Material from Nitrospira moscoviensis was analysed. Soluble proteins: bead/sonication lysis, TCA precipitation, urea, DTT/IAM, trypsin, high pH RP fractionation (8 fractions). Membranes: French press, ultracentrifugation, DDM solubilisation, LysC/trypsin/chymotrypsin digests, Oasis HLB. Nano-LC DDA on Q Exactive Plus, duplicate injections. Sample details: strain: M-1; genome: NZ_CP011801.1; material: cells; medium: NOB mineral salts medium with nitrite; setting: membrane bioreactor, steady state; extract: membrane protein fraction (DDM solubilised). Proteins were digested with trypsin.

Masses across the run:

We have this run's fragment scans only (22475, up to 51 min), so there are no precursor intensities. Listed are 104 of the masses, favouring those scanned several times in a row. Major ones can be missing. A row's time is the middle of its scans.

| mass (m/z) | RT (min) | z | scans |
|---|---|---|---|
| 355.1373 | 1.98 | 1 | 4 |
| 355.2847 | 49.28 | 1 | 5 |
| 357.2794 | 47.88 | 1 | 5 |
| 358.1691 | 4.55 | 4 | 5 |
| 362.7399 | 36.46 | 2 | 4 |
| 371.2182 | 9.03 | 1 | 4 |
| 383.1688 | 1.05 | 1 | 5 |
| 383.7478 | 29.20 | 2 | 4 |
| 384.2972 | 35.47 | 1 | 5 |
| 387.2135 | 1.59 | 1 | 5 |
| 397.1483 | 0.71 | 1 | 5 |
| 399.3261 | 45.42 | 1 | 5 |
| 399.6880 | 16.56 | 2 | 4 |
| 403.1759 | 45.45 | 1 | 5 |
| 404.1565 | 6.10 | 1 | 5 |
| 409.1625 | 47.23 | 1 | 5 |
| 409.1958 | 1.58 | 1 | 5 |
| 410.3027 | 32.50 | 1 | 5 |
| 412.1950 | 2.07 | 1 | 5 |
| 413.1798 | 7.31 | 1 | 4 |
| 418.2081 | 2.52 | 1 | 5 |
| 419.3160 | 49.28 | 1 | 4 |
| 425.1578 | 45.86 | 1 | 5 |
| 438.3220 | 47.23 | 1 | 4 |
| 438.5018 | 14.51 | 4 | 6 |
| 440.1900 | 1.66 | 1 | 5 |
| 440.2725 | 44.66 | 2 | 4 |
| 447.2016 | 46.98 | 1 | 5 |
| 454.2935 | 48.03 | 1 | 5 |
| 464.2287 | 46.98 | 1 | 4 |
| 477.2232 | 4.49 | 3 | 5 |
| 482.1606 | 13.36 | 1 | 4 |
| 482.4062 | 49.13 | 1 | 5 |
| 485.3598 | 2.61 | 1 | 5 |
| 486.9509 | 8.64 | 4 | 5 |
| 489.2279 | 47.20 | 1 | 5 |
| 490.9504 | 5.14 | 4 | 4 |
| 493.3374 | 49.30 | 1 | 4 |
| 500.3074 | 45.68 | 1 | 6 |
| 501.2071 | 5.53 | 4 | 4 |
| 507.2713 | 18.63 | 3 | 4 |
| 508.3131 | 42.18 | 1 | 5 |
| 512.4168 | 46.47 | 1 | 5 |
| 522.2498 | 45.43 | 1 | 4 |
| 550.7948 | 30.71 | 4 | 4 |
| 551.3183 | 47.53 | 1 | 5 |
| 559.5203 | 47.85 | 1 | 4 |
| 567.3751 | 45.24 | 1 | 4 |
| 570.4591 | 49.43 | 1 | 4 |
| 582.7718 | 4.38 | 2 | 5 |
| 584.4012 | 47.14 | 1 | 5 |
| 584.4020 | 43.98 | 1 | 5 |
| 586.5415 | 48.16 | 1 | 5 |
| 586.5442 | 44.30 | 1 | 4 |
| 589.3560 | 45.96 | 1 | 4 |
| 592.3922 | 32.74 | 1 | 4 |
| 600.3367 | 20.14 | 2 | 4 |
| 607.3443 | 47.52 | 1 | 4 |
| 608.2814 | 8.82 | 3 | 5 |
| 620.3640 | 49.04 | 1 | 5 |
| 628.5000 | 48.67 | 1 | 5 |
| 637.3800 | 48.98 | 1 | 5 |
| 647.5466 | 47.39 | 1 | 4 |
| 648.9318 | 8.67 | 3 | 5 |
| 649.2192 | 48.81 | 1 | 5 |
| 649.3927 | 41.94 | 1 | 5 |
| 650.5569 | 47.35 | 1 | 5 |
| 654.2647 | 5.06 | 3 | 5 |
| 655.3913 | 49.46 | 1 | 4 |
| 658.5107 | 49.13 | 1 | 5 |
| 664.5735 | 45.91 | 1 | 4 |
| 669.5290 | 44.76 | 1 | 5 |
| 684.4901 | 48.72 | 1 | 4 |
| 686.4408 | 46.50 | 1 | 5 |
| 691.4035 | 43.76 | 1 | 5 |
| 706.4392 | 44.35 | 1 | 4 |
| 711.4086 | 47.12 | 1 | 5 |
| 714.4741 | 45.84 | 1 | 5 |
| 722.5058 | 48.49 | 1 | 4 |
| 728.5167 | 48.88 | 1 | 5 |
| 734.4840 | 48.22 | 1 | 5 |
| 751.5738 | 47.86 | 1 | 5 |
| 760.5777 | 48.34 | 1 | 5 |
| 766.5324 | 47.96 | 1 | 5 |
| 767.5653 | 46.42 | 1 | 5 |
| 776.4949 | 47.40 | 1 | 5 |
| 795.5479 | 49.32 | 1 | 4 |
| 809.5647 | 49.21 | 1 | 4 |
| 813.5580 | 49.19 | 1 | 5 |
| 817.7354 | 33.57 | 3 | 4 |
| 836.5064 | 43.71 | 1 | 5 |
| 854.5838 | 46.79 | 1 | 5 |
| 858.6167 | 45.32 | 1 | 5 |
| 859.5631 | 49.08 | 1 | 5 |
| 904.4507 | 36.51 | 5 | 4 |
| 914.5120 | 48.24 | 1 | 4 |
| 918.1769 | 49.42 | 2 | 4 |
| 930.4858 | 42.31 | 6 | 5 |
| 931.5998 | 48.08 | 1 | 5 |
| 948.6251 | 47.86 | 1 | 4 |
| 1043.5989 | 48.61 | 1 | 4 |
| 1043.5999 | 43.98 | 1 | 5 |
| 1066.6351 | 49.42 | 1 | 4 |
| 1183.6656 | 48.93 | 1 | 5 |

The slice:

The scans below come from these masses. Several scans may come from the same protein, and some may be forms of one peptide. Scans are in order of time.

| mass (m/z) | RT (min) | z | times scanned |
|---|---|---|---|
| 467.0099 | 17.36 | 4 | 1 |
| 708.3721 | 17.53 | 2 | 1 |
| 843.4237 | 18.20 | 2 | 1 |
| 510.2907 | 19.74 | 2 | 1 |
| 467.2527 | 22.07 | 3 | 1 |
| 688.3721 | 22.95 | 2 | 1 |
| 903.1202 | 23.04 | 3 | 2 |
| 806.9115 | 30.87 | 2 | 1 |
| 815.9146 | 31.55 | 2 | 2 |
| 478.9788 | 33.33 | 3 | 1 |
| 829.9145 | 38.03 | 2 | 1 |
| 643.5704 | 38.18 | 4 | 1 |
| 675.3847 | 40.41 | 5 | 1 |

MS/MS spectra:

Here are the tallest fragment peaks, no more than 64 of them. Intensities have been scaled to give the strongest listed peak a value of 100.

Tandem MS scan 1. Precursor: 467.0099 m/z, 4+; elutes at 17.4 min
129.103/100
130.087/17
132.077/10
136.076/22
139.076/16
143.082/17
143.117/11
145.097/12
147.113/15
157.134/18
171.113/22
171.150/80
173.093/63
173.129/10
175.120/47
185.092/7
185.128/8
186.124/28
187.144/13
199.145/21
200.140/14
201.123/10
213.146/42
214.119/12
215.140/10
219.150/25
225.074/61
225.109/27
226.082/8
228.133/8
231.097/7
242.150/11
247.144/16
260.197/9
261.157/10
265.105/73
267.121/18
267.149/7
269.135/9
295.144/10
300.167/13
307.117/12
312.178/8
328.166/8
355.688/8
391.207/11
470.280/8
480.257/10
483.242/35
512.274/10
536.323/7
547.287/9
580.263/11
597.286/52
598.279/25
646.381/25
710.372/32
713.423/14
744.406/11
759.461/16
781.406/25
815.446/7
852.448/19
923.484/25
Call: VVGKNPTFVAAALNGNHR (99%)
From: Cyanate hydratase (cynS, A0A0K2GAS4)
Fragment ions:
175.120 y1 +R
312.178 y2 +H
483.242 y4 +GN
597.286 y5 +N
710.372 y6 +L
355.688 y6++
781.406 y7 +A
391.207 y7++
852.448 y8 +A
923.484 y9 +A
199.145 b2 +VV
580.263 y5-NH3
171.150 a2
214.119 internal AAA
242.150 internal VAA
300.167 internal GKN

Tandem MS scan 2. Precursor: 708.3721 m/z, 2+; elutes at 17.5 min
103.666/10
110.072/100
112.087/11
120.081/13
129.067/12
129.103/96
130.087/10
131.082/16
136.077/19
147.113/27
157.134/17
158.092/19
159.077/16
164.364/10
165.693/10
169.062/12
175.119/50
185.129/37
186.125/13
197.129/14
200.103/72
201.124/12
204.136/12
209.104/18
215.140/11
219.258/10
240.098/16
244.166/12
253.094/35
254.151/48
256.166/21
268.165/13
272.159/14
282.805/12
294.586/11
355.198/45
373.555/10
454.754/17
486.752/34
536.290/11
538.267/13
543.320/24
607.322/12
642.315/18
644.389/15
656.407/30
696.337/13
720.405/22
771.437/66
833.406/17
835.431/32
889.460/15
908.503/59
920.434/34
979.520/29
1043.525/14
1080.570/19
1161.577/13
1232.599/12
Call: ASLTAHDLALM[+15.9949]TR (99%)
From: General secretion pathway protein F (gspF, A0A0K2GC48)
Fragment ions:
175.119 y1 +R
536.290 y4 +LM[+15.9949]T
607.322 y5 +A
720.405 y6 +L
835.431 y7 +D
486.752 y8++ +H
1043.525 y9 +A
159.077 b2 +AS
272.159 b3 +L
696.337 b7
158.092 y1-NH3
656.407 y6-CH4SO
771.437 y7-CH4SO
454.754 y8-CH4SO++
254.151 b3-H2O
355.198 b4-H2O
131.082 a2
244.166 a3
110.072 immonium H
112.087 immonium R-NH3

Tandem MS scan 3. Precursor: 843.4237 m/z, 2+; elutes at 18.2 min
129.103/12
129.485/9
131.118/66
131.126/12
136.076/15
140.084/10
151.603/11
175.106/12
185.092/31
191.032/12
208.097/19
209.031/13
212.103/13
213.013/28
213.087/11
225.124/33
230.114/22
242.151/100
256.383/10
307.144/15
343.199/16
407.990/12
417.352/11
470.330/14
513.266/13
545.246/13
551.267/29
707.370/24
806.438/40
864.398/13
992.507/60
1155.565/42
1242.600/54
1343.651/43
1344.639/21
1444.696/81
Call: IQTTSYGEVRPFC[+57.0215]K (99%)
From: Peptidoglycan-associated lipoprotein (pal, A0A0K2GHI1)
Fragment ions:
307.144 y2 +C[+57.0215]K
551.267 y4 +PF
707.370 y5 +R
806.438 y6 +V
992.507 y8 +GE
1155.565 y9 +Y
1242.600 y10 +S
1343.651 y11 +T
1444.696 y12 +T
242.151 b2 +IQ
343.199 b3 +T
129.103 y1-H2O
225.124 b2-NH3
513.266 b5-H2O
212.103 internal QT-H2O
230.114 internal QT
136.076 immonium Y

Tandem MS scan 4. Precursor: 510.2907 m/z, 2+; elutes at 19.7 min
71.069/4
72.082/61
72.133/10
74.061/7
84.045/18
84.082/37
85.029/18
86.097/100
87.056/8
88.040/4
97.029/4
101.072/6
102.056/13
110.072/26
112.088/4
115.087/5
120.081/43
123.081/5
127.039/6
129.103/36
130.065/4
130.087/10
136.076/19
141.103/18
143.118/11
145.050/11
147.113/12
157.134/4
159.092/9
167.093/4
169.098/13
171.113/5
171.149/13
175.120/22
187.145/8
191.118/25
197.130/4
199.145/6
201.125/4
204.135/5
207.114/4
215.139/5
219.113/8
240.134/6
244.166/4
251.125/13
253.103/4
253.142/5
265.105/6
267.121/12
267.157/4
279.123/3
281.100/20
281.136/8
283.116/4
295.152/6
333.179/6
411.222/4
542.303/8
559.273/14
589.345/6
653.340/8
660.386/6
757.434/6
Call: VVPAAFIM[+15.9949]R (80%)
From: Pentapeptide repeat-containing protein (NITMOv2_1338, A0A0K2G9W8), if the peptide is right
Fragment ions:
175.120 y1 +R
653.340 y5
411.222 y7++ +PA
199.145 b2 +VV
589.345 y5-CH4SO
660.386 y6-CH4SO
757.434 y7-CH4SO
171.149 a2
240.134 internal PAA
72.082 immonium V
86.097 immonium L/I
112.088 immonium R-NH3
120.081 immonium F

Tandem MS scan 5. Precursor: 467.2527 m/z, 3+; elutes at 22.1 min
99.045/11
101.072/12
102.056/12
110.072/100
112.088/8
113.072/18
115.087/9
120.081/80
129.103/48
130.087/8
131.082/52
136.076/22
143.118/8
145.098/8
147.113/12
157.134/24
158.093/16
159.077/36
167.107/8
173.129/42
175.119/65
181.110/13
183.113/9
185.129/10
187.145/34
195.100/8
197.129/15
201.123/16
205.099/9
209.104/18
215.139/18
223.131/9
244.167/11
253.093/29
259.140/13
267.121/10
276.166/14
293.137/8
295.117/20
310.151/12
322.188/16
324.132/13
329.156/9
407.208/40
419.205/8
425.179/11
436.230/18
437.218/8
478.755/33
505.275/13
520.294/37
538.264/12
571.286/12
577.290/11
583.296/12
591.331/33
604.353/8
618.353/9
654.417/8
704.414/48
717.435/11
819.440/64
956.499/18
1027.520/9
Compared with scan 2, this peptide measures about 15.99 Da lighter. The peaks in common include that scan's b2 and y1. Shifted by that mass, divided by the ion's charge: that scan's y4 to 520.294, y5 to 591.331, y6 to 704.414, y7 to 819.440, y8++ to 478.755.
Call: ASLTAHDLALMTR (99%)
From: General secretion pathway protein F (gspF, A0A0K2GC48)
Fragment ions:
175.119 y1 +R
276.166 y2 +T
407.208 y3 +M
520.294 y4 +L
591.331 y5 +A
704.414 y6 +L
819.440 y7 +D
956.499 y8 +H
478.755 y8++
159.077 b2 +AS
158.093 y1-NH3
259.140 y2-NH3
195.100 y3-H2O++
131.082 a2
244.167 a3
157.134 internal LA-CO
173.129 internal SL-CO
181.110 internal AH-CO
183.113 internal SL-H2O
185.129 internal LA
187.145 internal LT-CO
197.129 internal LT-H2O
201.123 internal SL
209.104 internal AH
215.139 internal LT
253.093 internal HD
310.151 internal TAH
324.132 internal AHD
425.179 internal TAHD
437.218 internal AHDL
110.072 immonium H
112.088 immonium R-NH3

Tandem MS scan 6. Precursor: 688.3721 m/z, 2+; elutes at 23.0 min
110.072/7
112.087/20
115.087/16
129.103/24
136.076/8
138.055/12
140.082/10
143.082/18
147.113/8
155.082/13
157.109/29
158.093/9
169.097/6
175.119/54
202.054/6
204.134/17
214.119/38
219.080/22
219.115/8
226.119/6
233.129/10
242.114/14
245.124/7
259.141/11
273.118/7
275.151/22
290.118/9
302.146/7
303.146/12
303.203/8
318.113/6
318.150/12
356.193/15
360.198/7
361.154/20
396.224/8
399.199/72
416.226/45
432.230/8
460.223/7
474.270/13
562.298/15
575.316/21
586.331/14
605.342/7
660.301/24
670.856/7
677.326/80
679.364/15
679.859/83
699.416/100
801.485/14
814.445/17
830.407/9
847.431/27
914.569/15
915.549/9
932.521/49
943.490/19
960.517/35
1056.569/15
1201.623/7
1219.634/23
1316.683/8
Call: RYLEDLGIPGSR (99%)
From: Peptidoglycan-associated lipoprotein (pal, A0A0K2GHI1)
Fragment ions:
175.119 y1 +R
416.226 y4 +PGS
586.331 y6 +GI
699.416 y7 +L
814.445 y8 +D
943.490 y9 +E
1056.569 y10 +L
1219.634 y11 +Y
562.298 b4
677.326 b5 +D
847.431 b7 +LG
960.517 b8 +I
1201.623 b11 +PGS
157.109 y1-H2O
158.093 y1-NH3
245.124 y2-NH3
302.146 y3-NH3
399.199 y4-NH3
303.146 b2-NH3
660.301 b5-NH3
830.407 b7-NH3
932.521 a8
679.364 precursor-H2O++
679.859 precursor-NH3++
155.082 internal PG
242.114 internal PGS
112.087 immonium R-NH3
136.076 immonium Y
Apparently also in the isolation window: AAAM[+15.9949]VLIITGNVGK (2+), giving b2 143.082, y1 147.113, y2 204.134, b3 214.119, y3 303.203, b4 361.154, b5 460.223, y5 474.270, y6 575.316, y8 801.485, y9 914.569

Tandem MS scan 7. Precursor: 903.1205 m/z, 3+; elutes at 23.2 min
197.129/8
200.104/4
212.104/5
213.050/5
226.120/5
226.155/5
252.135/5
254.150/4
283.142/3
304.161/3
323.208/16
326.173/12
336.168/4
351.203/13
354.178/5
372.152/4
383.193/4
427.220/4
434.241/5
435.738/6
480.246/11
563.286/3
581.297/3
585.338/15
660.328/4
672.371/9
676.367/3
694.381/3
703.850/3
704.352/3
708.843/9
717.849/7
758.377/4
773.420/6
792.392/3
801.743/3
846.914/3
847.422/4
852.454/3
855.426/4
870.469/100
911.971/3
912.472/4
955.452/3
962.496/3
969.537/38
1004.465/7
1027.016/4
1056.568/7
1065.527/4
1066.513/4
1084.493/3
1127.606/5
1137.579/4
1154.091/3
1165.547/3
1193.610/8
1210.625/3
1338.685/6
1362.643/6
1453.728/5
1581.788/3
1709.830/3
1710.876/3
Call: AGAPGPVETIQQDQM[+57.0215]ASVPTSPAIER (15%); or AGAPGPVETIQQD[+57.0215]QMASVPTSPAIER (10%); or AGAPGPVE[+57.0215]TIQQDQMASVPTSPAIER (10%)
Localization is not certain.
From: Peptidoglycan-associated lipoprotein (pal, A0A0K2GHI1), if the peptide is right
Fragment ions for the first candidate:
304.161 y2 +ER
585.338 y5 +PAI
672.371 y6 +S
773.420 y7 +T
870.469 y8 +P
435.738 y8++
969.537 y9 +V
1056.568 y10 +S
1127.606 y11 +A
200.104 b3 +AGA
354.178 b5 +PG
852.454 y8-H2O
427.220 y8-NH3++
336.168 b5-H2O
197.129 internal PV
226.120 internal GAP
252.135 internal PGP
254.150 internal GPV
283.142 internal GAPG
326.173 internal PVE
351.203 internal PGPV
372.152 internal QQD
383.193 internal GPVE
480.246 internal PGPVE
581.297 internal PGPVET

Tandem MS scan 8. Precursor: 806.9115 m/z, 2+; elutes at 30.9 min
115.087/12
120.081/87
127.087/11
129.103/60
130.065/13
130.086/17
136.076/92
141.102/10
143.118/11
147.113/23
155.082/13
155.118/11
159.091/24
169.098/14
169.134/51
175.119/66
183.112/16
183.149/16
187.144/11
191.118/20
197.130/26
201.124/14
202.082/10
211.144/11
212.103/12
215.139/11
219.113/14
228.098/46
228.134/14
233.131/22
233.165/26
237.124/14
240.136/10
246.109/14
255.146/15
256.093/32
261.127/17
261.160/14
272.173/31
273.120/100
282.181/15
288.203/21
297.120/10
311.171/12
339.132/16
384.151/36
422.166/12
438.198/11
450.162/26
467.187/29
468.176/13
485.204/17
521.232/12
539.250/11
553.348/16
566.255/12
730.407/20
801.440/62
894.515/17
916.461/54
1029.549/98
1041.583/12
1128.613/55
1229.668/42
Call: SD[-18.0106]AQTVLDANAAWLR (80%); or S[-18.0106]DAQTVLDANAAWLR (10%)
Localization is not certain.
From: Peptidoglycan-associated lipoprotein (pal, A0A0K2GHI1)
Fragment ions for the first candidate:
175.119 y1 +R
288.203 y2 +L
730.407 y6
801.440 y7 +A
916.461 y8 +D
1029.549 y9 +L
1128.613 y10 +V
1229.668 y11 +T
256.093 b3 +SD[-18.0106]A
384.151 b4 +Q
485.204 b5 +T
467.187 b5-H2O
468.176 b5-NH3
566.255 b6-H2O
228.098 a3
297.120 internal D[-18.0106]AQ
159.091 immonium W

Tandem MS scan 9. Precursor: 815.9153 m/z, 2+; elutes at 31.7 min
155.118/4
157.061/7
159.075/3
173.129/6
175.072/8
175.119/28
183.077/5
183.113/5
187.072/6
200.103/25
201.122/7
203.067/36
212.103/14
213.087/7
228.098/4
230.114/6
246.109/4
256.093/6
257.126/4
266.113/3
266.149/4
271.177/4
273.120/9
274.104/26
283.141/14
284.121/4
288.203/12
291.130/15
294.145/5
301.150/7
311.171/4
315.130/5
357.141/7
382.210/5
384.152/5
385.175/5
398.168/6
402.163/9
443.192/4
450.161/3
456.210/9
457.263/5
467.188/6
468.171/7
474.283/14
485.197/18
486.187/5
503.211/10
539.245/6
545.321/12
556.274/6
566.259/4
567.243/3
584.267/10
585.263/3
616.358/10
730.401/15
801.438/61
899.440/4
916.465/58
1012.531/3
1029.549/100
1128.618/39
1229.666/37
Call: SDAQTVLDANAAWLR (99%)
From: Peptidoglycan-associated lipoprotein (pal, A0A0K2GHI1)
Fragment ions:
175.119 y1 +R
288.203 y2 +L
474.283 y3 +W
545.321 y4 +A
616.358 y5 +A
730.401 y6 +N
801.438 y7 +A
916.465 y8 +D
1029.549 y9 +L
1128.618 y10 +V
1229.666 y11 +T
203.067 b2 +SD
274.104 b3 +A
402.163 b4 +Q
503.211 b5 +T
271.177 y2-NH3
899.440 y8-NH3
1012.531 y9-NH3
256.093 b3-H2O
384.152 b4-H2O
485.197 b5-H2O
486.187 b5-NH3
584.267 b6-H2O
175.072 a2
246.109 a3
159.075 internal DA-CO
173.129 internal TV-CO
183.113 internal TV-H2O
187.072 internal DA
200.103 internal AQ
201.122 internal TV
212.103 internal QT-H2O
230.114 internal QT
257.126 internal ANA
283.141 internal AQT-H2O
301.150 internal AQT
315.130 internal DAQ

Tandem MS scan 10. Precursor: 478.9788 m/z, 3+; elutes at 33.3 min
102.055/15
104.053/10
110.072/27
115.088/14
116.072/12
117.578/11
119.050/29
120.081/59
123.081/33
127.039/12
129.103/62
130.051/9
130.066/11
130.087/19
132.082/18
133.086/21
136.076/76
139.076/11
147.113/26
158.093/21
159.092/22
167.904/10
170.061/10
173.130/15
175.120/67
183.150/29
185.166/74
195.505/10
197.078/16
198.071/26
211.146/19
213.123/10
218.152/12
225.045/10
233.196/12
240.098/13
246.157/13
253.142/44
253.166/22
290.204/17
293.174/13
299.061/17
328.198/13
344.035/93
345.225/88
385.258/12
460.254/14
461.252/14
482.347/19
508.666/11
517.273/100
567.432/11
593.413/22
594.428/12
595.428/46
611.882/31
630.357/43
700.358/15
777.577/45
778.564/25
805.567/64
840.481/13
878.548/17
Call: LVLRLPLIGDVAR (99%)
From: General secretion pathway protein F (gspF, A0A0K2GC48)
Fragment ions:
175.120 y1 +R
246.157 y2 +A
345.225 y3 +V
460.254 y4 +D
517.273 y5 +G
630.357 y6 +I
840.481 y8 +PL
611.882 y11++ +LRL
482.347 b4
595.428 b5 +L
805.567 b7 +PL
158.093 y1-NH3
328.198 y3-NH3
185.166 a2
567.432 a5
777.577 a7

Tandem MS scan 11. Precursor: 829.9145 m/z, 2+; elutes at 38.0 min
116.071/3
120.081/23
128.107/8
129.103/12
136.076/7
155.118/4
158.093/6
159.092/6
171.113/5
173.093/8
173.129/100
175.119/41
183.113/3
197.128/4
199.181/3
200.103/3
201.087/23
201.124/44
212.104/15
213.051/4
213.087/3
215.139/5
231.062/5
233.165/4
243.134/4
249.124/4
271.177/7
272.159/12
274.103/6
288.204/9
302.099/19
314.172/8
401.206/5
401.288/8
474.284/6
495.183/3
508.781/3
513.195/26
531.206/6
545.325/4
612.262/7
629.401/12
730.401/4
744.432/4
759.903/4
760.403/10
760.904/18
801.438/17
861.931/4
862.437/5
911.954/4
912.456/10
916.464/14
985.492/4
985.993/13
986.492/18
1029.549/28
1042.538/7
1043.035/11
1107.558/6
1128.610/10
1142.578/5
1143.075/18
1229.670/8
Against scan 9, this peptide measures about 28.00 Da heavier. Shared peaks include that scan's y3, y4, y6, y7, y8, y9, y10 and y11. Shifted by that mass: that scan's b2 to 231.062, b3 to 302.099, b5 to 531.206.
Call: [+27.9949]-SDAQTVLDANAAWLR (80%); or S[+27.9949]DAQTVLDANAAWLR (5%)
Localization is not certain.
From: Peptidoglycan-associated lipoprotein (pal, A0A0K2GHI1)
Fragment ions for the first candidate:
175.119 y1 +R
288.204 y2 +L
474.284 y3 +W
545.325 y4 +A
730.401 y6 +NA
801.438 y7 +A
916.464 y8 +D
1029.549 y9 +L
1128.610 y10 +V
1229.670 y11 +T
231.062 b2 +[+27.9949]-SD
302.099 b3 +A
531.206 b5 +QT
158.093 y1-NH3
271.177 y2-NH3
213.051 b2-H2O
513.195 b5-H2O
612.262 b6-H2O
274.103 a3
159.092 immonium W

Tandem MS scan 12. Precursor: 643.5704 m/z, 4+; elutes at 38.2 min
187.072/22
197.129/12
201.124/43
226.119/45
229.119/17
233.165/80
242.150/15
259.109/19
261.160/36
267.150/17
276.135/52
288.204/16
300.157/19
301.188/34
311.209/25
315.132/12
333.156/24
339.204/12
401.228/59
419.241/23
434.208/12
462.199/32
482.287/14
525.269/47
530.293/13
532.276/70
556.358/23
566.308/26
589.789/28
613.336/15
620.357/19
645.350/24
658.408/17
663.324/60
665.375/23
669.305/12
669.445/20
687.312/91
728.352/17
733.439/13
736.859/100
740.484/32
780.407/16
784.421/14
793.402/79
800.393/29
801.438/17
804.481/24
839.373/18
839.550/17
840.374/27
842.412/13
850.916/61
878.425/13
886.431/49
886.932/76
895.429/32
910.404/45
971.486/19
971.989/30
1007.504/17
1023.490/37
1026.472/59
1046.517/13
Call: FQGEPAGLADIFFDFDRYH[+57.0215]IR (90%)
From: Peptidoglycan-associated lipoprotein (pal, A0A0K2GHI1)
Fragment ions:
288.204 y2 +IR
482.287 y3 +H[+57.0215]
645.350 y4 +Y
401.228 y5++ +R
532.276 y7++ +FD
589.789 y8++ +D
663.324 y9++ +F
736.859 y10++ +F
793.402 y11++ +I
850.916 y12++ +D
886.431 y13++ +A
971.486 y15++ +GL
276.135 b2 +FQ
333.156 b3 +G
462.199 b4 +E
687.312 b7 +PAG
800.393 b8 +L
784.421 y5-NH3
1046.517 y7-NH3
728.352 y10-NH3++
259.109 b2-NH3
669.305 b7-H2O
187.072 internal GE
201.124 internal DI-CO
226.119 internal PAG
229.119 internal DI
233.165 internal IF-CO
242.150 internal AGL
261.160 internal IF
300.157 internal LAD
315.132 internal QGE
339.204 internal PAGL
525.269 internal PAGLAD
886.932 y13++ isotope
971.989 y15++ isotope

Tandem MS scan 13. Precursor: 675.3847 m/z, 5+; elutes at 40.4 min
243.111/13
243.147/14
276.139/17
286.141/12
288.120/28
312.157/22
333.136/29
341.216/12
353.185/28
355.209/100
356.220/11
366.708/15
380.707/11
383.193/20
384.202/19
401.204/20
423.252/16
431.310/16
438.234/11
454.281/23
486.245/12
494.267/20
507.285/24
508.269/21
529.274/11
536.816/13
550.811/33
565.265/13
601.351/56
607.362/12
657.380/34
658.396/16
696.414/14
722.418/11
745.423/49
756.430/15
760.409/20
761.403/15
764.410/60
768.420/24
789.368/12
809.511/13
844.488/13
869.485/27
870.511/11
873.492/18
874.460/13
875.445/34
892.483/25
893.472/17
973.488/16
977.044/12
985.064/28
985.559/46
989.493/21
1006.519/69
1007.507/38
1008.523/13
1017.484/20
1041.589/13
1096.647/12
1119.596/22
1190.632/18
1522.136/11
Call: no peptide assigned

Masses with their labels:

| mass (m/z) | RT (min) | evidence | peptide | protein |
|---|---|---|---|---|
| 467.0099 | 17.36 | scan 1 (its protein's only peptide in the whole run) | VVGKNPTFVAAALNGNHR | cynS (rests on one peptide) |
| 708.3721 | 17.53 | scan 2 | ASLTAHDLALM[+15.9949]TR | gspF |
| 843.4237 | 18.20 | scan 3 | IQTTSYGEVRPFC[+57.0215]K | pal |
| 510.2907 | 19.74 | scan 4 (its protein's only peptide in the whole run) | VVPAAFIM[+15.9949]R (uncertain) | Pentapeptide repeat-containing protein (A0A0K2G9W8), if the peptide is right (rests on one peptide) |
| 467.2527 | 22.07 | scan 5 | ASLTAHDLALMTR | gspF |
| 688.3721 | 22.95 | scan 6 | RYLEDLGIPGSR | pal |
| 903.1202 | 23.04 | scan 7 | AGAPGPVETIQQDQM[+57.0215]ASVPTSPAIER (only a guess) | pal, if the peptide is right |
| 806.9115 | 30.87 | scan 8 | SD[-18.0106]AQTVLDANAAWLR (site uncertain) | pal |
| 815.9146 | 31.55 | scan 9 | SDAQTVLDANAAWLR | pal |
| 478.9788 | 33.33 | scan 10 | LVLRLPLIGDVAR | gspF |
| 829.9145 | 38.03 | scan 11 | [+27.9949]-SDAQTVLDANAAWLR (site uncertain) | pal |
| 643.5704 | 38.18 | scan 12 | FQGEPAGLADIFFDFDRYH[+57.0215]IR | pal |
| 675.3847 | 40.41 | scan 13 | unknown | - |

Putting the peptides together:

- Scans 2, 5 and 10: 2 peptides of General secretion pathway protein F (gspF, A0A0K2GC48). These scans cover residues 66-78 and 260-272 of its 410 residues.
- Scans 3, 6, 8, 9, 11 and 12: 4 peptides of Peptidoglycan-associated lipoprotein (pal, A0A0K2GHI1). These scans cover residues 120-155 and 190-215 of its 233 residues. Scan 7 may belong here too.